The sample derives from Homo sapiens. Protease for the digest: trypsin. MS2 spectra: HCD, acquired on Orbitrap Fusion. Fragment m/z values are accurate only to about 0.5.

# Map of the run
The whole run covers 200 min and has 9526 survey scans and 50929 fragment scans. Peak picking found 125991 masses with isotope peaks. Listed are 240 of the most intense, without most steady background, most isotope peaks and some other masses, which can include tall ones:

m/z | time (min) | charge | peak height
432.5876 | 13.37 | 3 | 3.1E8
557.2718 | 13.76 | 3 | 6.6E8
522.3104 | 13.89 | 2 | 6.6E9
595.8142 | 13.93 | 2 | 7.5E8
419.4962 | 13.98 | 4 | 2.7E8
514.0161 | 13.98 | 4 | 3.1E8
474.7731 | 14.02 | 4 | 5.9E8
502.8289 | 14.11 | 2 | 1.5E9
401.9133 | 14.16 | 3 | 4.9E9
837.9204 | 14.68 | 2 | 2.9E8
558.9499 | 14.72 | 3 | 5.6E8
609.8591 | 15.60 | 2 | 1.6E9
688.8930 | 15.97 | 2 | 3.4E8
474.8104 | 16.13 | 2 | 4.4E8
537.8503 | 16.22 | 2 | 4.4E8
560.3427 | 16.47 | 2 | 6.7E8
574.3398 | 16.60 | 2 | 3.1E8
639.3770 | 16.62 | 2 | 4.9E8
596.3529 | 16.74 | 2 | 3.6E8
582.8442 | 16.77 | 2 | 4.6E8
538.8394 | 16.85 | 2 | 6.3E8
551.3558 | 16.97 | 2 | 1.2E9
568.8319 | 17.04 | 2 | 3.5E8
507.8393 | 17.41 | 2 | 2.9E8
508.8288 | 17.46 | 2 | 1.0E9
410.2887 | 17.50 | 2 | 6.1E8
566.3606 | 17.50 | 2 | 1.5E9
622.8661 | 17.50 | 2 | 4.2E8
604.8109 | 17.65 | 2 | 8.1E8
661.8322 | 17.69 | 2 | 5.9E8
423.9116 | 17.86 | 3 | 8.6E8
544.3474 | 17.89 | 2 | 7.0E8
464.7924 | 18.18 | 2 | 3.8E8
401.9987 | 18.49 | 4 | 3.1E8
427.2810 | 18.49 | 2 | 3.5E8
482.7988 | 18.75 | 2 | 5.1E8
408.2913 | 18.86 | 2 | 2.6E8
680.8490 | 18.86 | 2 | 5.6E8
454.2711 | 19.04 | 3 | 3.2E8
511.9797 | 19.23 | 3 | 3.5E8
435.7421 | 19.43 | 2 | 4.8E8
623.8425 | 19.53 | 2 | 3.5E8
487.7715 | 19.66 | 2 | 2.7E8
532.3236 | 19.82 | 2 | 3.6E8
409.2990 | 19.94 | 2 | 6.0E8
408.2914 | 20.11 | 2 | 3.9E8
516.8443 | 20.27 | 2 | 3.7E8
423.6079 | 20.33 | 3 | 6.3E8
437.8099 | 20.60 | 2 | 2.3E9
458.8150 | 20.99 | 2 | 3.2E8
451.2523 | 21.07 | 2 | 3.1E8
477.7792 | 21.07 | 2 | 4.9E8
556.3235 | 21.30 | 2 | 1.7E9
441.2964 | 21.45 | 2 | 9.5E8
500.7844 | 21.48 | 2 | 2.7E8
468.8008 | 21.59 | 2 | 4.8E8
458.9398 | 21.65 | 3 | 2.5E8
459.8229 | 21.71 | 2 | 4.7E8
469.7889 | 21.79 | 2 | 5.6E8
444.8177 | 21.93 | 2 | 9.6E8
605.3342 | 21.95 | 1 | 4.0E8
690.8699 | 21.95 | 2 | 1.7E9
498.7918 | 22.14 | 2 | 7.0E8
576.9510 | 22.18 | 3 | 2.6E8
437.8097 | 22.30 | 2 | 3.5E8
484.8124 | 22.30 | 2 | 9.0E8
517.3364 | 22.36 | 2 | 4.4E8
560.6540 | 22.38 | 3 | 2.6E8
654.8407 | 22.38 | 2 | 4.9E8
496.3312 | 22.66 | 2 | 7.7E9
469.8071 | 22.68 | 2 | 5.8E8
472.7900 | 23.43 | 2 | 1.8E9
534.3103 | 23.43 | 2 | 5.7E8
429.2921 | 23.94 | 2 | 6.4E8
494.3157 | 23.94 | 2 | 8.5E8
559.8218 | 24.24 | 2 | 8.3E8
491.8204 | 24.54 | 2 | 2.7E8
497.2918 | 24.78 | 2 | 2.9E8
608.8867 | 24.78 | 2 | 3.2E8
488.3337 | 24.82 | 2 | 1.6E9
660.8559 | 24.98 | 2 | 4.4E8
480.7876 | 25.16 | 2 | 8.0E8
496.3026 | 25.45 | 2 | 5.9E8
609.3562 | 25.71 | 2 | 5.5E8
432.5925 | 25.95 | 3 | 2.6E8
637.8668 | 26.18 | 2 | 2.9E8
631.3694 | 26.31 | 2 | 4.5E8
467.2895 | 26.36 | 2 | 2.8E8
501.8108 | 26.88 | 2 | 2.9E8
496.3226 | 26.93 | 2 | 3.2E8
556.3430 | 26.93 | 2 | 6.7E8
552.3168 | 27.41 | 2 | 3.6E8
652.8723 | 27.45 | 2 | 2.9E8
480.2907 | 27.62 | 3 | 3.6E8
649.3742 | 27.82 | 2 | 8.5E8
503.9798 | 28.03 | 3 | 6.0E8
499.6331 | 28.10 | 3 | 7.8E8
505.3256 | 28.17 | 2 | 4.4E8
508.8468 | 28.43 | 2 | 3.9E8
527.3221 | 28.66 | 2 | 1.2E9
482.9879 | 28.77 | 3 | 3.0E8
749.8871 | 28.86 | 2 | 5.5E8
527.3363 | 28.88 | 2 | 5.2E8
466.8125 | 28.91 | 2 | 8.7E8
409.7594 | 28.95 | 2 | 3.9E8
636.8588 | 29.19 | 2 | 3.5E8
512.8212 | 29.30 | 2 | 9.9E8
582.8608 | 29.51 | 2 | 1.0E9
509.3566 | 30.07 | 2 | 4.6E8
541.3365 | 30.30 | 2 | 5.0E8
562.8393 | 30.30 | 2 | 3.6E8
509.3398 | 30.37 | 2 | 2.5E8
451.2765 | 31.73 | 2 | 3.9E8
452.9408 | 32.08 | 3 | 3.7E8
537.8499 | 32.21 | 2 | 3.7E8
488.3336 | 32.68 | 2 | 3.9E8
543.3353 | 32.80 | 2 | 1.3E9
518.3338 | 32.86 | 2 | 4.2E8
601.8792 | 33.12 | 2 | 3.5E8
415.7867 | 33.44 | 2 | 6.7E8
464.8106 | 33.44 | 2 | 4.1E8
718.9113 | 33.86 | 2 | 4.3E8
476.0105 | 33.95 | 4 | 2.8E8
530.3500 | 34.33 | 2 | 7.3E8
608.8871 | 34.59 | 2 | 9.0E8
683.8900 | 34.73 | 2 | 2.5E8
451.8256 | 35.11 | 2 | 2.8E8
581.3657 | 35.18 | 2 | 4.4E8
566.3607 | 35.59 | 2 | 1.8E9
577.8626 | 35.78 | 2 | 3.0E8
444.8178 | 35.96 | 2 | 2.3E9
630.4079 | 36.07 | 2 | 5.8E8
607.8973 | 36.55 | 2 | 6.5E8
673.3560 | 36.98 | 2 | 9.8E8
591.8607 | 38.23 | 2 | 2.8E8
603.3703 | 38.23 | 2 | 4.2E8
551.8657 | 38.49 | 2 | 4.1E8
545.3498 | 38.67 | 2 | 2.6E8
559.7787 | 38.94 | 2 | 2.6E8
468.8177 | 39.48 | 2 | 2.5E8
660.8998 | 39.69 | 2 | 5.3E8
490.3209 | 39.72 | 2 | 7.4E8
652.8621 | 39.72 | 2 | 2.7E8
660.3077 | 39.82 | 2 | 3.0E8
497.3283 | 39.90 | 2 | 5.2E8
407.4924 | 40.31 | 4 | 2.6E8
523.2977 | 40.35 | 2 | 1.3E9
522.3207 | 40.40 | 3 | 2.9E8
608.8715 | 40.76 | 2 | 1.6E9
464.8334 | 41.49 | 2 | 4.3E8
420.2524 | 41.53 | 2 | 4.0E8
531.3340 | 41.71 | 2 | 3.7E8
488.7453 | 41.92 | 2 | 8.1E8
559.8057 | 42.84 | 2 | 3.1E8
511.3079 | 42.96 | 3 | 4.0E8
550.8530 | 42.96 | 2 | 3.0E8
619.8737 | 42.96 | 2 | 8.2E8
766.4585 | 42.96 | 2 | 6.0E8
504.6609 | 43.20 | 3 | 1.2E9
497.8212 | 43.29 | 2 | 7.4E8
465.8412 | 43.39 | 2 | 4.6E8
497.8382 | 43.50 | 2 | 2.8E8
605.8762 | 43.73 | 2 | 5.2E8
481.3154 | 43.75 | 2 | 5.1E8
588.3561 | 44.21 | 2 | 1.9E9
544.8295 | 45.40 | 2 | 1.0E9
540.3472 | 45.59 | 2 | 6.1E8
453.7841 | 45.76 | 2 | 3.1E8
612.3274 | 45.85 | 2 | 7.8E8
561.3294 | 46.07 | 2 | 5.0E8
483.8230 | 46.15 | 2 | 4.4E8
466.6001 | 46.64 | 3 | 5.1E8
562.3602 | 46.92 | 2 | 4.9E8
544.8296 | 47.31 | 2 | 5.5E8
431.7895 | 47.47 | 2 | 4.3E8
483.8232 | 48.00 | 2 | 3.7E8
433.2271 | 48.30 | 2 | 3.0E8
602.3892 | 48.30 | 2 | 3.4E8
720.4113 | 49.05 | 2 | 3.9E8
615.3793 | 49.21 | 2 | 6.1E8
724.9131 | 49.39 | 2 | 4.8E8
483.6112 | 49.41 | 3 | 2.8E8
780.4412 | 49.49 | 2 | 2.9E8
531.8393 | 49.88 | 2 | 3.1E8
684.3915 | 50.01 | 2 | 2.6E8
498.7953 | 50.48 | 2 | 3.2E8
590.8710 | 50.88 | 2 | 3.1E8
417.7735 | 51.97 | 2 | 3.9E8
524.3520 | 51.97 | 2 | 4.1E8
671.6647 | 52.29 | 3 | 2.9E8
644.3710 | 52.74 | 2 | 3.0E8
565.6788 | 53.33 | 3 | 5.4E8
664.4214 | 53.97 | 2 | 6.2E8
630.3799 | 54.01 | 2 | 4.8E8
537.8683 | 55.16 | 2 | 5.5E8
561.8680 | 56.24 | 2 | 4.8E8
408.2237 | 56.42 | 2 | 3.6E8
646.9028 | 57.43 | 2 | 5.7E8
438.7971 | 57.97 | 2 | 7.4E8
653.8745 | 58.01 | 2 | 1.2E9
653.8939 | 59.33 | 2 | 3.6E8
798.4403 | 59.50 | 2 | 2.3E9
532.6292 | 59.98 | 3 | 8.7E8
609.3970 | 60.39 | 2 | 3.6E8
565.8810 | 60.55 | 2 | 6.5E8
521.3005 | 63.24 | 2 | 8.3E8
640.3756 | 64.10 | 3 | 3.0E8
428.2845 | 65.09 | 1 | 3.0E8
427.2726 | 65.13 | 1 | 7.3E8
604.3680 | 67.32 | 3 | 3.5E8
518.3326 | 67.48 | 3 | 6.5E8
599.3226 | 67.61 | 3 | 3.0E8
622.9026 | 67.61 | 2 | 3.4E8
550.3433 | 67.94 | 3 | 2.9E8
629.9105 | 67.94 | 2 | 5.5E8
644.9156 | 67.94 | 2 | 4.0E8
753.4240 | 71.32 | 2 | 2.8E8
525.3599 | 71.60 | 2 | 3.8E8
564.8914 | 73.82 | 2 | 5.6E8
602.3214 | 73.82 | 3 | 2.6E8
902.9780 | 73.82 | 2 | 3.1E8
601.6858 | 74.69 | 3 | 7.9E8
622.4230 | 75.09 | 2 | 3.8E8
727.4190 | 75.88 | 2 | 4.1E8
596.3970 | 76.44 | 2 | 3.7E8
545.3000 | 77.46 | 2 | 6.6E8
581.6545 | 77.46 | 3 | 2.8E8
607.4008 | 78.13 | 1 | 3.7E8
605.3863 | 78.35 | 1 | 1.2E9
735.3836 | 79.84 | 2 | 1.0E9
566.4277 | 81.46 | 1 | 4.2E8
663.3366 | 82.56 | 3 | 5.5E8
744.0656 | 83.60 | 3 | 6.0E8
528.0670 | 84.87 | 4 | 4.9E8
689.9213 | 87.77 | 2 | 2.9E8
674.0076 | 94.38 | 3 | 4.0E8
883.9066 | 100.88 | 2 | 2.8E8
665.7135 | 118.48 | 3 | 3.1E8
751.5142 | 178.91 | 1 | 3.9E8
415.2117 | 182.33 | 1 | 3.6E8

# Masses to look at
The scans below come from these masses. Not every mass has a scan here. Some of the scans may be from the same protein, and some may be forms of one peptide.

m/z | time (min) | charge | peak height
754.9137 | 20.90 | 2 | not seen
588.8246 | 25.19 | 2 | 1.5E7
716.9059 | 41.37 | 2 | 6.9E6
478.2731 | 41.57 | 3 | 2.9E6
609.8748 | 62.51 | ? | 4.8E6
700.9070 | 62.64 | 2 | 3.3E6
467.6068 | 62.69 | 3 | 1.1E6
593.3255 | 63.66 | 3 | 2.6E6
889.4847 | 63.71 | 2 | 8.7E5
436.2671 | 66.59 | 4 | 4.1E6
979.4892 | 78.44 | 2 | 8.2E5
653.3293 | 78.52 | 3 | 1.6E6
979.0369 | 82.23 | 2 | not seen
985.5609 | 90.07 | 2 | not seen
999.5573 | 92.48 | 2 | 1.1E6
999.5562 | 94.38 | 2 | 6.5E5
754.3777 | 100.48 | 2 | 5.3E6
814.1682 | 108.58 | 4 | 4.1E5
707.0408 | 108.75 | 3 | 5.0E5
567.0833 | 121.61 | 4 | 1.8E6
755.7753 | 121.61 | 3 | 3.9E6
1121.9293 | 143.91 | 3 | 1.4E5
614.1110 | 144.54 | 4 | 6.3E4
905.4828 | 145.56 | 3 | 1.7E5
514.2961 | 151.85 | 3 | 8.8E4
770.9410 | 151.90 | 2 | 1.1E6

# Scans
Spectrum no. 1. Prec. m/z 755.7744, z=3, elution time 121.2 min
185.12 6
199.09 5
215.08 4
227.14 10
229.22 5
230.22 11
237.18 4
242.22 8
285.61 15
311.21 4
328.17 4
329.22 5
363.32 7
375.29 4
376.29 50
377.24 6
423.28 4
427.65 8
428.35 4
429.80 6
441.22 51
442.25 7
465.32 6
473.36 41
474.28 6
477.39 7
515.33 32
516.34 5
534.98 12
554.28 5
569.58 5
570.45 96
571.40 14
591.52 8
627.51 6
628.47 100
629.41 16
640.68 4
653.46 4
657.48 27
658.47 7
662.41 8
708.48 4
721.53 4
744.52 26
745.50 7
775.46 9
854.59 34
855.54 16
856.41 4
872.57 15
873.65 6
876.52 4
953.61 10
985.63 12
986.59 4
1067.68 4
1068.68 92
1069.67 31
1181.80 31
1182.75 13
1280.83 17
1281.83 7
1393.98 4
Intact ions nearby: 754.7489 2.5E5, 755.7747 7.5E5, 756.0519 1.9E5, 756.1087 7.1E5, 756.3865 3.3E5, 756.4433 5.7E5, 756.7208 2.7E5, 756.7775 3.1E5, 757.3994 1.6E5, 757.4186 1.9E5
Explained peaks:
| m/z | ion |
|---|---|
| 376.29 | y1 |
| 473.36 | y2 |
| 570.45 | y3 |
| 657.48 | y4 |
| 744.52 | y5 |
| 872.57 | y6 |
| 985.63 | y7 |
| 515.33 | b3 |
| 628.47 | b4 |
| 854.59 | b6 |
| 953.61 | b7 |
| 1068.68 | b8 |
| 534.98 | b8^2 |
| 1181.80 | b9 |
| 591.52 | b9^2 |
| 1280.83 | b10 |
| 1067.68 | y8-17 |
| 377.24 | y1 isotope |
| 474.28 | y2 isotope |
| 516.34 | b3 isotope |
| 571.40 | y3 isotope |
| 629.41 | b4 isotope |
| 658.47 | y4 isotope |
| 745.50 | y5 isotope |
| 873.65 | y6 isotope |
| 986.59 | y7 isotope |
| 1069.67 | b8 isotope |
| 1182.75 | b9 isotope |
| 1281.83 | b10 isotope |
Best candidate: [TMT6plex]-GLDIPEVDLVIQSSPPK[TMT6plex]
Conf.: very high
Source protein: Nucleolar RNA helicase 2 (DDX21, Q9NR30)

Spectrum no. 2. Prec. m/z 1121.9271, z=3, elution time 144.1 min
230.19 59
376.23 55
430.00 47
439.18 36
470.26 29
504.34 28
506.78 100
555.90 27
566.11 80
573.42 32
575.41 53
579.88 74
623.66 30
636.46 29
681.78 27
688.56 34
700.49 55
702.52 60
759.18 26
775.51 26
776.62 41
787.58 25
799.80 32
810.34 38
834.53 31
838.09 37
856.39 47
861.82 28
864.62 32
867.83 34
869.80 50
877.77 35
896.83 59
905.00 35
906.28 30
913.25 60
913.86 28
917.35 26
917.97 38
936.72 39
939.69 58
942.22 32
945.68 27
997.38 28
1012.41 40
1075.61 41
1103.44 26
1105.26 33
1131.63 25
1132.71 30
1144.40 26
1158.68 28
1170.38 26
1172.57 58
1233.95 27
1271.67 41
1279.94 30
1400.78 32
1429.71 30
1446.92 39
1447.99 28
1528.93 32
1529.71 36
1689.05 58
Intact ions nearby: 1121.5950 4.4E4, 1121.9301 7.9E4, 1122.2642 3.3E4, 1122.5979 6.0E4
Explained peaks:
| m/z | ion |
|---|---|
| 376.23 | y1 |
| 504.34 | y2 |
| 575.41 | y3 |
| 688.56 | y4 |
| 775.51 | y5 |
| 1131.63 | y9 |
| 1446.92 | y12 |
| 917.97 | y16^2 |
| 1103.44 | y19^2 |
| 1233.95 | y21^2 |
| 573.42 | b3 |
| 702.52 | b4 |
| 1158.68 | b8 |
| 579.88 | b8^2 |
| 1271.67 | b9 |
| 636.46 | b9^2 |
| 700.49 | b10^2 |
| 1528.93 | b11 |
| 1447.99 | y12 isotope |
Best candidate: [TMT6plex]-TLEEGHDFIQEFPGSPAFAALTSIAQK[TMT6plex] selected as M+1
Conf.: high
Source protein: Cytosolic Fe-S cluster assembly factor NUBP2 (NUBP2, Q9Y5Y2)

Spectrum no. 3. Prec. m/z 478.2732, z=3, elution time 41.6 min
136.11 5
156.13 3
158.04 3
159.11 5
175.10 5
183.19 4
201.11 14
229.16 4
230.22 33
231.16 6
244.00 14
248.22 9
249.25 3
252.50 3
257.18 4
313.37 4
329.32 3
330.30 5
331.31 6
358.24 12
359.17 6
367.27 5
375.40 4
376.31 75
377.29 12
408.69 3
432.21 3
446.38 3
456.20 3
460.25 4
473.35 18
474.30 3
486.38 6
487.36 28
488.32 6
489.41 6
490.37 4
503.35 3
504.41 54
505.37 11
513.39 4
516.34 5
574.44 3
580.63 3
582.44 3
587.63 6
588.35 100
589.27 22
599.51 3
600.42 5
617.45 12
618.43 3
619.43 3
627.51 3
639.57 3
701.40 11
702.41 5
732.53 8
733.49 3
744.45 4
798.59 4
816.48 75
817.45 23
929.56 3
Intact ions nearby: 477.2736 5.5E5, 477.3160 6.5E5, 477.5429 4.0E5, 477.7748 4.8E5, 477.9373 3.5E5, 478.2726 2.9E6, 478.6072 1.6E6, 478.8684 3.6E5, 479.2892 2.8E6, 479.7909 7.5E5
Explained peaks:
| m/z | ion |
|---|---|
| 376.31 | y1 |
| 504.41 | y2 |
| 617.45 | y3 |
| 732.53 | y4 |
| 358.24 | b1 |
| 473.35 | b2 |
| 588.35 | b3 |
| 701.40 | b4 |
| 816.48 | b5 |
| 929.56 | b6 |
| 486.38 | y2-18 |
| 487.36 | y2-17 |
| 599.51 | y3-18 |
| 600.42 | y3-17 |
| 330.30 | a1 |
| 377.29 | y1 isotope |
| 474.30 | b2 isotope |
| 488.32 | y2-17 isotope |
| 505.37 | y2 isotope |
| 589.27 | b3 isotope |
| 618.43 | y3 isotope |
| 702.41 | b4 isotope |
| 733.49 | y4 isotope |
| 817.45 | b5 isotope |
Best candidate: [TMT6plex]-QDDIDLQK[TMT6plex]
Conf.: very high
Source protein: Telomeric repeat-binding factor 2-interacting protein 1 (TERF2IP, Q9NYB0)

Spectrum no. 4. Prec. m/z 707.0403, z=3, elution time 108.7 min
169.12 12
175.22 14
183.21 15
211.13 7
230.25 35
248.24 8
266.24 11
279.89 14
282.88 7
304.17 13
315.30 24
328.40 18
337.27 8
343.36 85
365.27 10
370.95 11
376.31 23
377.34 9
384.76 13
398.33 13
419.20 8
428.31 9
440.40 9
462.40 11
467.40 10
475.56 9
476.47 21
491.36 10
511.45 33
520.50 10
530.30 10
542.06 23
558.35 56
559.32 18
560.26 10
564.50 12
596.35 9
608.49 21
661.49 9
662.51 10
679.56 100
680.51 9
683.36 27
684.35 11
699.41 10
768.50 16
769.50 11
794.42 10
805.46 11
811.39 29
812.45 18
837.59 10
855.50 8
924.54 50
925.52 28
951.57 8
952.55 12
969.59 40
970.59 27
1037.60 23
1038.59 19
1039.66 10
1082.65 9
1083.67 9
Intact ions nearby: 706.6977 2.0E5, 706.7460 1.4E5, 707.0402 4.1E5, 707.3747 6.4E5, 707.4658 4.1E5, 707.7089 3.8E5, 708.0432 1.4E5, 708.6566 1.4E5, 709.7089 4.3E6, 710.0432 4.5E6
Explained peaks:
| m/z | ion |
|---|---|
| 175.22 | y1 |
| 304.17 | y2 |
| 596.35 | y4 |
| 683.36 | y5 |
| 811.39 | y6 |
| 924.54 | y7 |
| 1037.60 | y8 |
| 398.33 | b2 |
| 558.35 | b3 |
| 768.50 | b5 |
| 855.50 | b6 |
| 969.59 | b7 |
| 1082.65 | b8 |
| 542.06 | b8^2 |
| 794.42 | y6-17 |
| 951.57 | b7-18 |
| 952.55 | b7-17 |
| 530.30 | a3 |
| 559.32 | b3 isotope |
| 684.35 | y5 isotope |
| 812.45 | y6 isotope |
| 925.52 | y7 isotope |
| 970.59 | b7 isotope |
| 1038.59 | y8 isotope |
Best candidate: [TMT6plex]-PAC[Carbamidomethyl]PLSNLLLQSYEER
Conf.: very high
Source protein: Coiled-coil domain-containing protein 97 (CCDC97, Q96F63)

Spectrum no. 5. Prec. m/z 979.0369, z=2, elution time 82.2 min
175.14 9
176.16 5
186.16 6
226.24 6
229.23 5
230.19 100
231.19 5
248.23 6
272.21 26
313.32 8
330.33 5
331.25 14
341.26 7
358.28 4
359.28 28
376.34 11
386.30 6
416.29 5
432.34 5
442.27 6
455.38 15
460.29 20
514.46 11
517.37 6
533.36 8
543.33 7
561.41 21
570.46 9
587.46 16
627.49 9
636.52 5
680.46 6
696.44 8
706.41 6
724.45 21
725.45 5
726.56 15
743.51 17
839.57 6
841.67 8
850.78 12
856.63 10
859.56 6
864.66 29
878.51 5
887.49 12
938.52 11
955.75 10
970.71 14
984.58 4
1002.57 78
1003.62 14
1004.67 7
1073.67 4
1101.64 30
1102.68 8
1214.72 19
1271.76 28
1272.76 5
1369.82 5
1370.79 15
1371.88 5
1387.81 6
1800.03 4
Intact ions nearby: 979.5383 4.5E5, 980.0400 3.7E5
Explained peaks:
| m/z | ion |
|---|---|
| 230.19 | y2 |
| 587.46 | y3 |
| 743.51 | y5 |
| 856.63 | y6 |
| 955.75 | y7 |
| 359.28 | b1 |
| 460.29 | b2 |
| 561.41 | b3 |
| 724.45 | b4 |
| 887.49 | b5 |
| 1002.57 | b6 |
| 1101.64 | b7 |
| 1214.72 | b8 |
| 1271.76 | b9 |
| 1370.79 | b10 |
| 864.66 | b11^2 |
| 570.46 | y3-17 |
| 726.56 | y5-17 |
| 839.57 | y6-17 |
| 442.27 | b2-18 |
| 543.33 | b3-18 |
| 706.41 | b4-18 |
| 984.58 | b6-18 |
| 331.25 | a1 |
| 432.34 | a2 |
| 533.36 | a3 |
| 696.44 | a4 |
| 859.56 | a5 |
| 1073.67 | a7 |
| 1003.62 | b6 isotope |
| 1102.68 | b7 isotope |
| 1272.76 | b9 isotope |
| 1371.88 | b10 isotope |
Best candidate: [TMT6plex]-ETTYYDVLGVK[TMT6plex]PN
Conf.: very high
Source protein: DnaJ homolog subfamily A member 1 (DNAJA1, P31689)

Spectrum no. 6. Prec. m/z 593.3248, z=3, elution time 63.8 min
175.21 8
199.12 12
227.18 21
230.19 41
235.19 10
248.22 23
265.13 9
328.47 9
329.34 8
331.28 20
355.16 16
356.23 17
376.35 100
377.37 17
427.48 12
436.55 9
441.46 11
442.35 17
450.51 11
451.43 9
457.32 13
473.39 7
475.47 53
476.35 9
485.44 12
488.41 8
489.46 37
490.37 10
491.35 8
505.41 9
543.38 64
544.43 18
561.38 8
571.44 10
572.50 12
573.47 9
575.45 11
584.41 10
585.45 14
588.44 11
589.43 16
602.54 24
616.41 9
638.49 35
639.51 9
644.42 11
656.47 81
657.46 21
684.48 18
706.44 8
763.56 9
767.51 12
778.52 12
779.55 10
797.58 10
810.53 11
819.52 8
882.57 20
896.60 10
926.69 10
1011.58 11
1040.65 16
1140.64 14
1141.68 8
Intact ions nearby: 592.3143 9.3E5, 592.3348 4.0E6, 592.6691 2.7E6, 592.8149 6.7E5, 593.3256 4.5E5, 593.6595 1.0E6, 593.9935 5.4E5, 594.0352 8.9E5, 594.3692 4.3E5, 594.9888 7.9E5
Explained peaks:
| m/z | ion |
|---|---|
| 376.35 | y1 |
| 475.47 | y2 |
| 638.49 | y3 |
| 767.51 | y4 |
| 896.60 | y5 |
| 331.28 | b1 |
| 543.38 | b3 |
| 656.47 | b4 |
| 882.57 | b6 |
| 1011.58 | b7 |
| 1140.64 | b8 |
| 476.35 | y2 isotope |
| 544.43 | b3 isotope |
| 639.51 | y3 isotope |
| 657.46 | b4 isotope |
| 1141.68 | b8 isotope |
Best candidate: [TMT6plex]-TPDLPEEEYVK[TMT6plex]
Conf.: very high
Source protein: Telomeric repeat-binding factor 2-interacting protein 1 (TERF2IP, Q9NYB0)

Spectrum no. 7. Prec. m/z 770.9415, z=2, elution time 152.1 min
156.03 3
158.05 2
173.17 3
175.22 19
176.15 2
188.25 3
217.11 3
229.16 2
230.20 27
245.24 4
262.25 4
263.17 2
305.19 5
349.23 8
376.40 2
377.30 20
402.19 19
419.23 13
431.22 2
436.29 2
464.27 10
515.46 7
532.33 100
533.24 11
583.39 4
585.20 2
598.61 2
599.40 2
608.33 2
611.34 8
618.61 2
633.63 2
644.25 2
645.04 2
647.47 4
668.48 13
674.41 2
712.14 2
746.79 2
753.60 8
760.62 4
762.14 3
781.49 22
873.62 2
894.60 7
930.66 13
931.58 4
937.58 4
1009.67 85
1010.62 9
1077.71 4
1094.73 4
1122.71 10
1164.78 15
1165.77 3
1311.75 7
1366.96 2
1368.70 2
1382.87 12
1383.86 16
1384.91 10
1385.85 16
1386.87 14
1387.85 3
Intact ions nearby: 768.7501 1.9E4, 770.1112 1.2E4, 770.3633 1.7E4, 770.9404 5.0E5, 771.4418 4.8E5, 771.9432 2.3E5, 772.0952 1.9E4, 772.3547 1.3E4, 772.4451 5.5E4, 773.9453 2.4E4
Explained peaks:
| m/z | ion |
|---|---|
| 175.22 | y1 |
| 419.23 | y3 |
| 532.33 | y4 |
| 647.47 | y5 |
| 760.62 | y6 |
| 873.62 | y7 |
| 930.66 | y8 |
| 1077.71 | y9 |
| 1164.78 | y10 |
| 377.30 | b1 |
| 464.27 | b2 |
| 611.34 | b3 |
| 668.48 | b4 |
| 781.49 | b5 |
| 894.60 | b6 |
| 1009.67 | b7 |
| 1122.71 | b8 |
| 1366.96 | b10 |
| 305.19 | y2-17 |
| 402.19 | y3-17 |
| 515.46 | y4-17 |
| 349.23 | a1 |
| 436.29 | a2 |
| 583.39 | a3 |
| 753.60 | a5 |
| 1094.73 | a8 |
| 762.14 | prec-18^2 |
| 533.24 | y4 isotope |
| 931.58 | y8 isotope |
| 1010.62 | b7 isotope |
| 1165.77 | y10 isotope |
Best candidate: [TMT6plex]-FSFGLLDLPFR
Conf.: very high
Source protein: Structural maintenance of chromosomes flexible hinge domain-containing protein 1 (SMCHD1, A6NHR9)

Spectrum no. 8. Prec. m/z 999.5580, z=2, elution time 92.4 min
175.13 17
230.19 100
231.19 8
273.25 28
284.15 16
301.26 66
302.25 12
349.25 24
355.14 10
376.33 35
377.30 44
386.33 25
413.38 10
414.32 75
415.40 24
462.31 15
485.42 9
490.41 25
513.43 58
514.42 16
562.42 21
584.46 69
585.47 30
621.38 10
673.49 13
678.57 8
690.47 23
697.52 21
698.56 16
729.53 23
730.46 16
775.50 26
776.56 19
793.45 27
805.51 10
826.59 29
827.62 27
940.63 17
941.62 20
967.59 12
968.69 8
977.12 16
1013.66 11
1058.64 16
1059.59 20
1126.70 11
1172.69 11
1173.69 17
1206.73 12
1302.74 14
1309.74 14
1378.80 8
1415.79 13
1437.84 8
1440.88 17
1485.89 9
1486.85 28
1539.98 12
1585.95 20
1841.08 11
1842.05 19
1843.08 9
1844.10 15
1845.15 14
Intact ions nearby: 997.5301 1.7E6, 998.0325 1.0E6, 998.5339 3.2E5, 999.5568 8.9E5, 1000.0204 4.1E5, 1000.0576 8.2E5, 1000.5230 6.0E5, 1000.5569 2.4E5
Explained peaks:
| m/z | ion |
|---|---|
| 175.13 | y1 |
| 377.30 | y3 |
| 490.41 | y4 |
| 775.50 | y7 |
| 1058.64 | y10 |
| 1172.69 | y11 |
| 1485.89 | y14 |
| 301.26 | b1 |
| 414.32 | b2 |
| 513.43 | b3 |
| 584.46 | b4 |
| 697.52 | b5 |
| 826.59 | b6 |
| 940.63 | b7 |
| 1206.73 | b10-17 |
| 273.25 | a1 |
| 386.33 | a2 |
| 485.42 | a3 |
| 415.40 | b2 isotope |
| 514.42 | b3 isotope |
| 585.47 | b4 isotope |
Best candidate: [TMT6plex]-AIVAIENPADVSVISS[Formyl]R
Conf.: low
Other candidates: [TMT6plex]-AIVAIENPADVS[Formyl]VISSR (very low); [TMT6plex]-AIVAIENPADVSVIS[Formyl]SR (very low)
Source protein: Small ribosomal subunit protein uS2B (RPSA2, A0A8I5KQE6) (or a close relative)

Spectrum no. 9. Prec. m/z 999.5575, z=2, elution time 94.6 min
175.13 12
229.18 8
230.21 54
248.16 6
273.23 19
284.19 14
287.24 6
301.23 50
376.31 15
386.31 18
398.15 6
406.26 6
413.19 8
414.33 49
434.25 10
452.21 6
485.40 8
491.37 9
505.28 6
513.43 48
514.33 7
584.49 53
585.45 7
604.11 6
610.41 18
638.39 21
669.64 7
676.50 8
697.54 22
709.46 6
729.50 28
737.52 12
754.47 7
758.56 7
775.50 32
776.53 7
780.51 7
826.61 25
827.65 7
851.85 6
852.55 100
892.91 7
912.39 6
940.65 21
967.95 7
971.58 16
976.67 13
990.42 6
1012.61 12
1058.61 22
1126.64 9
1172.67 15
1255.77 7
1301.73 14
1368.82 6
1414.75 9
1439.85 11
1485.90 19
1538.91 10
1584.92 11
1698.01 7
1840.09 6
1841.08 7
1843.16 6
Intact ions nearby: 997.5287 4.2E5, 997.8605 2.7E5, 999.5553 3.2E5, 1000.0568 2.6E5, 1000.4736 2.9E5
Explained peaks:
| m/z | ion |
|---|---|
| 175.13 | y1 |
| 676.50 | y6 |
| 775.50 | y7 |
| 1058.61 | y10 |
| 1172.67 | y11 |
| 1301.73 | y12 |
| 1414.75 | y13 |
| 1485.90 | y14 |
| 1584.92 | y15 |
| 1698.01 | y16 |
| 301.23 | b1 |
| 414.33 | b2 |
| 513.43 | b3 |
| 584.49 | b4 |
| 697.54 | b5 |
| 826.61 | b6 |
| 940.65 | b7 |
| 758.56 | y7-17 |
| 386.31 | a2 |
| 485.40 | a3 |
| 669.64 | a5 |
| 273.23 | a1 or y2-17 |
| 514.33 | b3 isotope |
| 585.45 | b4 isotope |
| 776.53 | y7 isotope |
| 827.65 | b6 isotope |
Best candidate: [TMT6plex]-AIVAIENPADVSVISS[Formyl]R
Conf.: low
Other candidates: [TMT6plex]-AIVAIENPADVSVIS[Formyl]SR (very low); [TMT6plex]-AIVAIENPADVS[Formyl]VISSR (very low)
Source protein: Small ribosomal subunit protein uS2B (RPSA2, A0A8I5KQE6) (or a close relative)

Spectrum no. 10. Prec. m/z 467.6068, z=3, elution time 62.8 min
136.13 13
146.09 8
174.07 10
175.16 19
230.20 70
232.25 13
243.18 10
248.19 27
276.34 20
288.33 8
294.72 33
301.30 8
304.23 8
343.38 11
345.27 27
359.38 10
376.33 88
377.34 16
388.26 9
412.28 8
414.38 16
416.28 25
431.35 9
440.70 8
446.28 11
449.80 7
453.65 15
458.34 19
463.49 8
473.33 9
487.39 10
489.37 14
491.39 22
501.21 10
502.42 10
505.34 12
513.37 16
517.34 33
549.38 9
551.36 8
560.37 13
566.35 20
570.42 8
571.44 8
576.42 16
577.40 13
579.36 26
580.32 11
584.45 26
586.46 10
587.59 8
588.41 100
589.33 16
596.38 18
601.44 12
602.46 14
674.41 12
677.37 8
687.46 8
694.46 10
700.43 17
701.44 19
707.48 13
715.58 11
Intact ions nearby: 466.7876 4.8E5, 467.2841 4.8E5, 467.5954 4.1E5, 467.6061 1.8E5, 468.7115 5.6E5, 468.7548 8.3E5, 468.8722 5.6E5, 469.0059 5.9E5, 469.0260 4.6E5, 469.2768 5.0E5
Explained peaks:
| m/z | ion |
|---|---|
| 175.16 | y1 |
| 232.25 | y2 |
| 345.27 | y3 |
| 458.34 | y4 |
| 586.46 | y5 |
| 700.43 | y6 |
| 446.28 | b2 |
| 517.34 | b3 |
| 588.41 | b4 |
| 294.72 | b4^2 |
| 701.44 | b5 |
| 570.42 | b4-18 |
| 463.49 | b7-18^2 |
| 560.37 | a4 |
| 589.33 | b4 isotope |
Best candidate: [TMT6plex]-ESAAINQILGR
Conf.: very high
Source protein: Lymphoid enhancer-binding factor 1 (LEF1, Q9UJU2) (or a close relative)

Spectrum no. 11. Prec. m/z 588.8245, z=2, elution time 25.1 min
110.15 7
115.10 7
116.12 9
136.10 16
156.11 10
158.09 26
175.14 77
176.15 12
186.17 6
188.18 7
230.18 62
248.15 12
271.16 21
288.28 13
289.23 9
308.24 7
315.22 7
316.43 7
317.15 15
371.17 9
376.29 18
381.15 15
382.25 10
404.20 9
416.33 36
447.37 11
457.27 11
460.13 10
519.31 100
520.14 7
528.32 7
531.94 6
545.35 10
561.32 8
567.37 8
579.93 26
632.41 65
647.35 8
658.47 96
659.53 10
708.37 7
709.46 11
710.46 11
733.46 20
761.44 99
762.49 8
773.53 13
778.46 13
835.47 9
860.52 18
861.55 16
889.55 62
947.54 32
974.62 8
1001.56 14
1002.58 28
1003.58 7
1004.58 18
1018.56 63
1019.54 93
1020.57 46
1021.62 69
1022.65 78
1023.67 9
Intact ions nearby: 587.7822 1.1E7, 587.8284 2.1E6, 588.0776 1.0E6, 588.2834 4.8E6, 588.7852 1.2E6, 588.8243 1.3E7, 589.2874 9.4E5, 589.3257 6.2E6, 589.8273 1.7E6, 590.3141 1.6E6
Explained peaks:
| m/z | ion |
|---|---|
| 175.14 | y1 |
| 288.28 | y2 |
| 416.33 | y3 |
| 545.35 | y4 |
| 658.47 | y5 |
| 773.53 | y6 |
| 860.52 | y7 |
| 317.15 | b1 |
| 404.20 | b2 |
| 519.31 | b3 |
| 632.41 | b4 |
| 761.44 | b5 |
| 889.55 | b6 |
| 1002.58 | b7 |
| 158.09 | y1-17 |
| 271.16 | y2-17 |
| 528.32 | y4-17 |
| 376.29 | a2 |
| 733.46 | a5 |
| 974.62 | a7 |
| 579.93 | prec-18^2 |
| 520.14 | b3 isotope |
| 659.53 | y5 isotope |
| 762.49 | b5 isotope |
| 1003.58 | b7 isotope |
Best candidate: [TMT6plex]-SSDLEQLR
Conf.: very high
Source protein: Proton-coupled zinc antiporter SLC30A9, mitochondrial (SLC30A9, Q6PML9)

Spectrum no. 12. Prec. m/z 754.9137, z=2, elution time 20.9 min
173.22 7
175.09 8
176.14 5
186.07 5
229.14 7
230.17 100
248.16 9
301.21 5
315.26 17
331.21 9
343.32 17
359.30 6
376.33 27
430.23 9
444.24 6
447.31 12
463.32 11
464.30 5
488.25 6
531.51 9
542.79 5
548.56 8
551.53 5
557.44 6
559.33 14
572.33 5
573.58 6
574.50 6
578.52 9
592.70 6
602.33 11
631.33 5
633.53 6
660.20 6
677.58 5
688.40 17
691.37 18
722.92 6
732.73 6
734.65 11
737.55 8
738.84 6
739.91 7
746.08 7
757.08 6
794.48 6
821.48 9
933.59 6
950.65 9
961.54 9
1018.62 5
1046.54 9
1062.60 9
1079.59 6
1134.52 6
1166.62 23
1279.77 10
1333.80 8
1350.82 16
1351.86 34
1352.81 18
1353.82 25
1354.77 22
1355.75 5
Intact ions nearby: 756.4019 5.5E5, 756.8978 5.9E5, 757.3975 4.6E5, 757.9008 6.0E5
Explained peaks:
| m/z | ion |
|---|---|
| 376.33 | y1 |
| 447.31 | y2 |
| 548.56 | y3 |
| 677.58 | y4 |
| 734.65 | y5 |
| 821.48 | y6 |
| 950.65 | y7 |
| 1079.59 | y8 |
| 1166.62 | y9 |
| 343.32 | b1 |
| 430.23 | b2 |
| 559.33 | b3 |
| 688.40 | b4 |
| 961.54 | b7 |
| 1062.60 | b8 |
| 359.30 | y1-17 |
| 315.26 | a1 |
| 746.08 | prec-18^2 |
Best candidate: [TMT6plex]-ISEESGETAK[TMT6plex]
Conf.: very high
Source protein: Calcineurin-binding protein cabin-1 (CABIN1, Q9Y6J0)

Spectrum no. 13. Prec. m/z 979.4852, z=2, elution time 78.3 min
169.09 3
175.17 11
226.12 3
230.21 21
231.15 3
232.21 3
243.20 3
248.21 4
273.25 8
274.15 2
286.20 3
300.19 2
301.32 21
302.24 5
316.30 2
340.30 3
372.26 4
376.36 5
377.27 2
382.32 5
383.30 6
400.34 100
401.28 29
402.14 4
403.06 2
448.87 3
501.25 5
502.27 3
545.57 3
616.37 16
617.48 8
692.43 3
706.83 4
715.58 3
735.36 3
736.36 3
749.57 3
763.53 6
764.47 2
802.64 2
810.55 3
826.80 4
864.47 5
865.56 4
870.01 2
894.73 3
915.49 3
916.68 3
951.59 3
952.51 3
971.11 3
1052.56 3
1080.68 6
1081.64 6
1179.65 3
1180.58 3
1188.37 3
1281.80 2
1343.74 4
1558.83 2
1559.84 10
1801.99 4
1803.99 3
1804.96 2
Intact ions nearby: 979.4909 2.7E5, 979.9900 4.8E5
Explained peaks:
| m/z | ion |
|---|---|
| 175.17 | y1 |
| 232.21 | y2 |
| 301.32 | b1 |
| 501.25 | b3 |
| 616.37 | b4 |
| 763.53 | b5 |
| 864.47 | b6 |
| 951.59 | b7 |
| 1080.68 | b8 |
| 1179.65 | b9 |
| 286.20 | y3-17 |
| 273.25 | a1 |
| 372.26 | a2 |
| 1052.56 | a8 |
| 400.34 | b2 or y4 |
| 617.48 | b4 isotope |
| 764.47 | b5 isotope |
Best candidate: [TMT6plex]-AVTDFTSEVTYDPAGR
Conf.: very high
Source protein: Tryptophan--tRNA ligase, mitochondrial (WARS2, Q9UGM6)

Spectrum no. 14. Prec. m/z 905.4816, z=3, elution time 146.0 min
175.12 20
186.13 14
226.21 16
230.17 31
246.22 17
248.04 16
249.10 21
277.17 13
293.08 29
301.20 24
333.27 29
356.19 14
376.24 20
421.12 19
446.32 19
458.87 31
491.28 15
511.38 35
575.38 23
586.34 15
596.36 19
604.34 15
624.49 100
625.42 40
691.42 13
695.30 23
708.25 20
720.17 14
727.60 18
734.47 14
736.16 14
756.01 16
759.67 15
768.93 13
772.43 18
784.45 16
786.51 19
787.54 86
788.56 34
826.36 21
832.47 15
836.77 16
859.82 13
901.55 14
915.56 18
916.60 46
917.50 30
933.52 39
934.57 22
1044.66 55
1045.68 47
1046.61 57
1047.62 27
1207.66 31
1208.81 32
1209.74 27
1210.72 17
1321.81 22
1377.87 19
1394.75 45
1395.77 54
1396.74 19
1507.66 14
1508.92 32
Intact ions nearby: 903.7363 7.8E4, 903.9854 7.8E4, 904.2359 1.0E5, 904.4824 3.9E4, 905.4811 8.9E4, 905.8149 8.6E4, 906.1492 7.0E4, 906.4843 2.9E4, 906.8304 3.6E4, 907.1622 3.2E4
Explained peaks:
| m/z | ion |
|---|---|
| 175.12 | y1 |
| 246.22 | y2 |
| 333.27 | y3 |
| 446.32 | y4 |
| 575.38 | y5 |
| 832.47 | y7 |
| 933.52 | y8 |
| 1046.61 | y9 |
| 1394.75 | y12 |
| 301.20 | b1 |
| 511.38 | b3 |
| 624.49 | b4 |
| 787.54 | b5 |
| 916.60 | b6 |
| 458.87 | b6^2 |
| 1044.66 | b7 |
| 604.34 | b8^2 |
| 1377.87 | b10 |
| 915.56 | y8-18 |
| 1207.66 | y20^2 or b8 |
| 625.42 | b4 isotope |
| 788.56 | b5 isotope |
| 917.50 | b6 isotope |
| 934.57 | y8 isotope |
| 1045.68 | b7 isotope |
| 1047.62 | y9 isotope |
Best candidate: [TMT6plex]-APLLYEQYIGQYLTQEELSAR
Conf.: very high
Source protein: Coiled-coil domain-containing protein 97 (CCDC97, Q96F63)

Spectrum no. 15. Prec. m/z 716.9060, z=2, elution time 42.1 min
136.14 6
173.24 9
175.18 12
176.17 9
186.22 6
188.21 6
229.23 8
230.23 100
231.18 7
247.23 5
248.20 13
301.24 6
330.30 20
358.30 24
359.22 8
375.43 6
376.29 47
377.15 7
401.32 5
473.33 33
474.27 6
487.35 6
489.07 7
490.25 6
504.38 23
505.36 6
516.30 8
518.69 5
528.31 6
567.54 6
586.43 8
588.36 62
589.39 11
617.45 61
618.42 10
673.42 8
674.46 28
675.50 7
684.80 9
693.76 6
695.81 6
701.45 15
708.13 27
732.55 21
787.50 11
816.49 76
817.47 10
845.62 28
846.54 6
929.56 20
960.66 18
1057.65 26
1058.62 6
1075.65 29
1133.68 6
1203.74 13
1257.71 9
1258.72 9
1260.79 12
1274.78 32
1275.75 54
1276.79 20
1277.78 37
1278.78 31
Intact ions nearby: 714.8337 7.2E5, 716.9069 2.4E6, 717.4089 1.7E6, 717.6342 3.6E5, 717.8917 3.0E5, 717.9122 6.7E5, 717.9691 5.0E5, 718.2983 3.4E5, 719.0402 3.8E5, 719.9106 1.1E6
Same neutral mass as scan 3, at another charge. Shared peaks include that scan's b3, b4, b5, b6, y1, y2, y3 and y4.
Explained peaks:
| m/z | ion |
|---|---|
| 376.29 | y1 |
| 504.38 | y2 |
| 617.45 | y3 |
| 732.55 | y4 |
| 845.62 | y5 |
| 960.66 | y6 |
| 1075.65 | y7 |
| 358.30 | b1 |
| 473.33 | b2 |
| 588.36 | b3 |
| 701.45 | b4 |
| 816.49 | b5 |
| 929.56 | b6 |
| 1057.65 | b7 |
| 487.35 | y2-17 |
| 330.30 | a1 |
| 673.42 | a4 |
| 708.13 | prec-18^2 |
| 377.15 | y1 isotope |
| 474.27 | b2 isotope |
| 505.36 | y2 isotope |
| 589.39 | b3 isotope |
| 618.42 | y3 isotope |
| 817.47 | b5 isotope |
| 846.54 | y5 isotope |
Best candidate: [TMT6plex]-QDDIDLQK[TMT6plex]
Conf.: very high
Source protein: Telomeric repeat-binding factor 2-interacting protein 1 (TERF2IP, Q9NYB0)

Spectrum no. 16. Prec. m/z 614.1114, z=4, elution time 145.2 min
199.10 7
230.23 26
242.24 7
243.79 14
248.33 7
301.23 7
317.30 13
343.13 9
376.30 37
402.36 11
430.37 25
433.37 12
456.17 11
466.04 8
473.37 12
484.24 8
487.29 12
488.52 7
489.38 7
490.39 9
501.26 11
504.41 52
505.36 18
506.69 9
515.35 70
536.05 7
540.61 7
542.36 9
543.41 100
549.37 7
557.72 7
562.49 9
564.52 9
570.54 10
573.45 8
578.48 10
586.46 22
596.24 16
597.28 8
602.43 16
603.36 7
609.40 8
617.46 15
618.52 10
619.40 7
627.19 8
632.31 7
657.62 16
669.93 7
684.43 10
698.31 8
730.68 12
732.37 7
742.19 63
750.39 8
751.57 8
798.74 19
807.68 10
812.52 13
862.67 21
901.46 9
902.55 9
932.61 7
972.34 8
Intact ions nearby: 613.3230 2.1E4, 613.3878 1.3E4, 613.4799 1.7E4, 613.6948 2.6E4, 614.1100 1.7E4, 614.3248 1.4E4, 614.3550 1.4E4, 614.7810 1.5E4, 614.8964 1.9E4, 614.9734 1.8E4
Explained peaks:
| m/z | ion |
|---|---|
| 376.30 | y1 |
| 504.41 | y2 |
| 617.46 | y3 |
| 730.68 | y4 |
| 501.26 | b3 |
| 901.46 | b7 |
| 570.54 | b9^2 |
| 627.19 | b10^2 |
| 684.43 | b11^2 |
| 742.19 | b12^2 |
| 798.74 | b13^2 |
| 862.67 | b14^2 |
| 487.29 | y2-17 |
| 473.37 | a3 |
| 505.36 | y2 isotope |
Best candidate: [TMT6plex]-TGLVGMLTHLDDLQLIQK[TMT6plex]
Conf.: very high
Source protein: B box and SPRY domain-containing protein (BSPRY, Q5W0U4)

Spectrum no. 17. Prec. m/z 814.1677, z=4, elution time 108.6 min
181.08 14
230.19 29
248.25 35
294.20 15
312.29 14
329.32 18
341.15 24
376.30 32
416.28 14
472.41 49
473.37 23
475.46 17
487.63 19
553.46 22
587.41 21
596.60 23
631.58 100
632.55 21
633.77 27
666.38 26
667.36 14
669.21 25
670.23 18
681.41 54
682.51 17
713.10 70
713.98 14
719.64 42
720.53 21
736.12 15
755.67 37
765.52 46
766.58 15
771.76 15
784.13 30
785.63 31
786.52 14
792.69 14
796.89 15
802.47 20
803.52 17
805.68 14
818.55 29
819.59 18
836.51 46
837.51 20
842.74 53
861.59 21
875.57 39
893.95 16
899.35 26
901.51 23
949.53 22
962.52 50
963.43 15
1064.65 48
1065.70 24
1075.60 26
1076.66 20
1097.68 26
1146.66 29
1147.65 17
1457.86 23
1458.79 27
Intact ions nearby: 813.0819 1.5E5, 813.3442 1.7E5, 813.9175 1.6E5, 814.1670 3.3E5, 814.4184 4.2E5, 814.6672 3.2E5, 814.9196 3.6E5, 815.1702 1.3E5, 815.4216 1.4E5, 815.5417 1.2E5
Explained peaks:
| m/z | ion |
|---|---|
| 472.41 | y4 |
| 587.41 | y5 |
| 294.20 | y5^2 |
| 802.47 | y7 |
| 962.52 | y8 |
| 1075.60 | y9 |
| 1146.66 | y10 |
| 1457.86 | y13 |
| 416.28 | b2 |
| 553.46 | b3 |
| 681.41 | b4 |
| 341.15 | b4^2 |
| 736.12 | b11^2 |
| 785.63 | b12^2 |
| 842.74 | b13^2 |
| 899.35 | b14^2 |
| 682.51 | b4 isotope |
| 963.43 | y8 isotope |
| 1076.66 | y9 isotope |
| 1147.65 | y10 isotope |
Best candidate: [TMT6plex]-ADHQPLTEAS[Formyl]YVNLPTIALC[Carbamidomethyl]NTDSPLR
Conf.: moderate
Other candidates: [TMT6plex]-ADHQPLT[Formyl]EASYVNLPTIALC[Carbamidomethyl]NTDSPLR (very low)
Source protein: Small ribosomal subunit protein uS2B (RPSA2, A0A8I5KQE6) (or a close relative), if the peptide is right

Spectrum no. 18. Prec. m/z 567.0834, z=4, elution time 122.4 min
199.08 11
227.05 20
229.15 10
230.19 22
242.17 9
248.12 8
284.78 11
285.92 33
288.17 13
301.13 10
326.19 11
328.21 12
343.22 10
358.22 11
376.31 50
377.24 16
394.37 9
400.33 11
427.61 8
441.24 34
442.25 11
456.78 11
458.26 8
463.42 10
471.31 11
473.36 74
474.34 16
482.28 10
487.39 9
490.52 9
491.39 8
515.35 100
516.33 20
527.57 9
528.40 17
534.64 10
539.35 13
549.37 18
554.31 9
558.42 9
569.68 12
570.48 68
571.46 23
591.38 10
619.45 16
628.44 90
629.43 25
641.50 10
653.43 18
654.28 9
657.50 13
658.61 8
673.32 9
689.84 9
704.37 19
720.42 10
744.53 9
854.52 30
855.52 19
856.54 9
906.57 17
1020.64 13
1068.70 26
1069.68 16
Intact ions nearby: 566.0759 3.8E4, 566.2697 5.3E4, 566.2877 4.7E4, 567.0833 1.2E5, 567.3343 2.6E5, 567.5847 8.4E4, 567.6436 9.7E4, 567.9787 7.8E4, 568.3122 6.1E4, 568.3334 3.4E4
Same neutral mass as scan 1, at another charge. Shared peaks include that scan's b6, b8, b9^2, y1, y2, y3, y4 and y5.
Explained peaks:
| m/z | ion |
|---|---|
| 376.31 | y1 |
| 473.36 | y2 |
| 570.48 | y3 |
| 285.92 | y3^2 |
| 657.50 | y4 |
| 744.53 | y5 |
| 400.33 | b2 |
| 515.35 | b3 |
| 628.44 | b4 |
| 854.52 | b6 |
| 1068.70 | b8 |
| 591.38 | b9^2 |
| 487.39 | a3 |
| 377.24 | y1 isotope |
| 474.34 | y2 isotope |
| 516.33 | b3 isotope |
| 571.46 | y3 isotope |
| 629.43 | b4 isotope |
| 1069.68 | b8 isotope |
Best candidate: [TMT6plex]-GLDIPEVDLVIQSSPPK[TMT6plex]
Conf.: very high
Source protein: Nucleolar RNA helicase 2 (DDX21, Q9NR30)

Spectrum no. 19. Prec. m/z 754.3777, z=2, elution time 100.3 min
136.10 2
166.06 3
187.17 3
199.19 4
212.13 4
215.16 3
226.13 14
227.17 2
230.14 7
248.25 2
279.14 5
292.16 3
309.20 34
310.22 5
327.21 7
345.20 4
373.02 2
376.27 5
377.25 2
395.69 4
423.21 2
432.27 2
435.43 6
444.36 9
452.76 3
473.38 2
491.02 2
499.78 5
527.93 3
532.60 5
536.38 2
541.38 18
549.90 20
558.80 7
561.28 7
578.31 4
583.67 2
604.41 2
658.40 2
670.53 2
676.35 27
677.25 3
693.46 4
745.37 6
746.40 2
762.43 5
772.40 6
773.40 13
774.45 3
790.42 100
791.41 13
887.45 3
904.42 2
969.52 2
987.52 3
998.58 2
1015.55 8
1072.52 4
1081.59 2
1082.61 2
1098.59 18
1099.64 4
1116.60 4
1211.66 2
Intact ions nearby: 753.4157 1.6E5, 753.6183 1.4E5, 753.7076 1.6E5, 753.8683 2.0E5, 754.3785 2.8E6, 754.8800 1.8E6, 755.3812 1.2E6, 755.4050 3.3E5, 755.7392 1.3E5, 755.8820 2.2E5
Explained peaks:
| m/z | ion |
|---|---|
| 166.06 | y1 |
| 279.14 | y2 |
| 345.20 | b1 |
| 432.27 | b2 |
| 561.28 | b3 |
| 676.35 | b4 |
| 790.42 | b5 |
| 887.45 | b6 |
| 1015.55 | b7 |
| 1116.60 | b8 |
| 604.41 | y5-17 |
| 658.40 | b4-18 |
| 772.40 | b5-18 |
| 773.40 | b5-17 |
| 1098.59 | b8-18 |
| 1211.66 | b9-18 |
| 762.43 | a5 |
| 987.52 | a7 |
| 677.25 | b4 isotope |
| 774.45 | b5-17 isotope |
| 791.41 | b5 isotope |
Best candidate: [TMT6plex]-DSEDNPQTLLF
Conf.: very high
Source protein: Nucleolar RNA helicase 2 (DDX21, Q9NR30) (or a close relative)

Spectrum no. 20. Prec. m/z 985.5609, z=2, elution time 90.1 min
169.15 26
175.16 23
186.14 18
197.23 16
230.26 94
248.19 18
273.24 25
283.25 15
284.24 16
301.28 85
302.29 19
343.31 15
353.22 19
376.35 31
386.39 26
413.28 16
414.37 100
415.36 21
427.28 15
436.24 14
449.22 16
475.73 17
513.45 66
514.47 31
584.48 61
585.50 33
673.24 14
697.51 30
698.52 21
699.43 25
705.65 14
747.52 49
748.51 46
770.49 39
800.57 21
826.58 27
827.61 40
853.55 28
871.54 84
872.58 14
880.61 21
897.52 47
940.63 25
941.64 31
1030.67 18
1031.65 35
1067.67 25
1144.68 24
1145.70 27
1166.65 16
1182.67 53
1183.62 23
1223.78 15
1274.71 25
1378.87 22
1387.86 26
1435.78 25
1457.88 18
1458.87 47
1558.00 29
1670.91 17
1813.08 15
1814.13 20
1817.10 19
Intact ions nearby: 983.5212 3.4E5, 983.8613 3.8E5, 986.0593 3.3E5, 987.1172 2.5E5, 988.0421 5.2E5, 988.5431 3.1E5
Explained peaks:
| m/z | ion |
|---|---|
| 175.16 | y1 |
| 747.52 | y7 |
| 1030.67 | y10 |
| 1144.68 | y11 |
| 1457.88 | y14 |
| 301.28 | b1 |
| 414.37 | b2 |
| 513.45 | b3 |
| 584.48 | b4 |
| 697.51 | b5 |
| 826.58 | b6 |
| 940.63 | b7 |
| 1223.78 | b10 |
| 273.24 | a1 |
| 386.39 | a2 |
| 415.36 | b2 isotope |
Best candidate: [TMT6plex]-AIVAIENPADVSVISSR
Conf.: very high
Source protein: Small ribosomal subunit protein uS2B (RPSA2, A0A8I5KQE6) (or a close relative)

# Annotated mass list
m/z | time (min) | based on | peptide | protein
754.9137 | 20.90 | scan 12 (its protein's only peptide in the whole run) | [TMT6plex]-ISEESGETAK[TMT6plex] | CABIN1 (rests on one peptide)
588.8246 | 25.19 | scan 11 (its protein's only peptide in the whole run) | [TMT6plex]-SSDLEQLR | SLC30A9 (rests on one peptide)
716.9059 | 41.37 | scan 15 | [TMT6plex]-QDDIDLQK[TMT6plex] | TERF2IP
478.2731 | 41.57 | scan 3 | [TMT6plex]-QDDIDLQK[TMT6plex] | TERF2IP
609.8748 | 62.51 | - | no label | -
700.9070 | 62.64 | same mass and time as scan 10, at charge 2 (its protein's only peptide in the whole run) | [TMT6plex]-ESAAINQILGR | LEF1 (or a close relative) (rests on one peptide)
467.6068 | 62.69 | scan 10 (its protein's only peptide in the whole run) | [TMT6plex]-ESAAINQILGR | LEF1 (or a close relative) (rests on one peptide)
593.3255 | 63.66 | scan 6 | [TMT6plex]-TPDLPEEEYVK[TMT6plex] | TERF2IP
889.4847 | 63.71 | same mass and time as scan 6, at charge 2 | [TMT6plex]-TPDLPEEEYVK[TMT6plex] | TERF2IP
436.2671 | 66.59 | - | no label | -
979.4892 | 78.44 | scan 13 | [TMT6plex]-AVTDFTSEVTYDPAGR | WARS2
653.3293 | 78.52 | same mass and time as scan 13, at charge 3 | [TMT6plex]-AVTDFTSEVTYDPAGR | WARS2
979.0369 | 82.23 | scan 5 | [TMT6plex]-ETTYYDVLGVK[TMT6plex]PN | DNAJA1
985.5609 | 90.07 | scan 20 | [TMT6plex]-AIVAIENPADVSVISSR | RPSA2 (or a close relative)
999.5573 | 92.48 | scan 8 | [TMT6plex]-AIVAIENPADVSVISS[Formyl]R (site uncertain) | RPSA2 (or a close relative)
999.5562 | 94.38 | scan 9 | [TMT6plex]-AIVAIENPADVSVISS[Formyl]R (site uncertain) | RPSA2 (or a close relative)
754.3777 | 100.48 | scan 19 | [TMT6plex]-DSEDNPQTLLF | DDX21 (or a close relative)
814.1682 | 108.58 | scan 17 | [TMT6plex]-ADHQPLTEAS[Formyl]YVNLPTIALC[Carbamidomethyl]NTDSPLR (uncertain) | RPSA2 (or a close relative), if the peptide is right
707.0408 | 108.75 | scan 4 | [TMT6plex]-PAC[Carbamidomethyl]PLSNLLLQSYEER | CCDC97
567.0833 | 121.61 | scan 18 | [TMT6plex]-GLDIPEVDLVIQSSPPK[TMT6plex] | DDX21
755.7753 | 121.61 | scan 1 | [TMT6plex]-GLDIPEVDLVIQSSPPK[TMT6plex] | DDX21
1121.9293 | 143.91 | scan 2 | [TMT6plex]-TLEEGHDFIQEFPGSPAFAALTSIAQK[TMT6plex] selected as M+1 | NUBP2
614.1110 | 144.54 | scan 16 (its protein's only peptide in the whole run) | [TMT6plex]-TGLVGMLTHLDDLQLIQK[TMT6plex] | BSPRY (rests on one peptide)
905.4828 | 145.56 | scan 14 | [TMT6plex]-APLLYEQYIGQYLTQEELSAR | CCDC97
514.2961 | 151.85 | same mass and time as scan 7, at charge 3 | [TMT6plex]-FSFGLLDLPFR | SMCHD1
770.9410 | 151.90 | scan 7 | [TMT6plex]-FSFGLLDLPFR | SMCHD1

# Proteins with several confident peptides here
- Scans 1, 18 and 19: 2 peptides of Nucleolar RNA helicase 2 (DDX21, Q9NR30). These scans cover residues 364-374 and 500-516 of its 783 residues. 1 of the peptides could also come from a close relative.
- Scans 3, 6 and 15: 2 peptides of Telomeric repeat-binding factor 2-interacting protein 1 (TERF2IP, Q9NYB0). These scans cover residues 230-240 and 365-372 of its 399 residues.
- Scans 4 and 14: 2 peptides of Coiled-coil domain-containing protein 97 (CCDC97, Q96F63). These scans cover residues 181-201 and 216-231 of its 343 residues.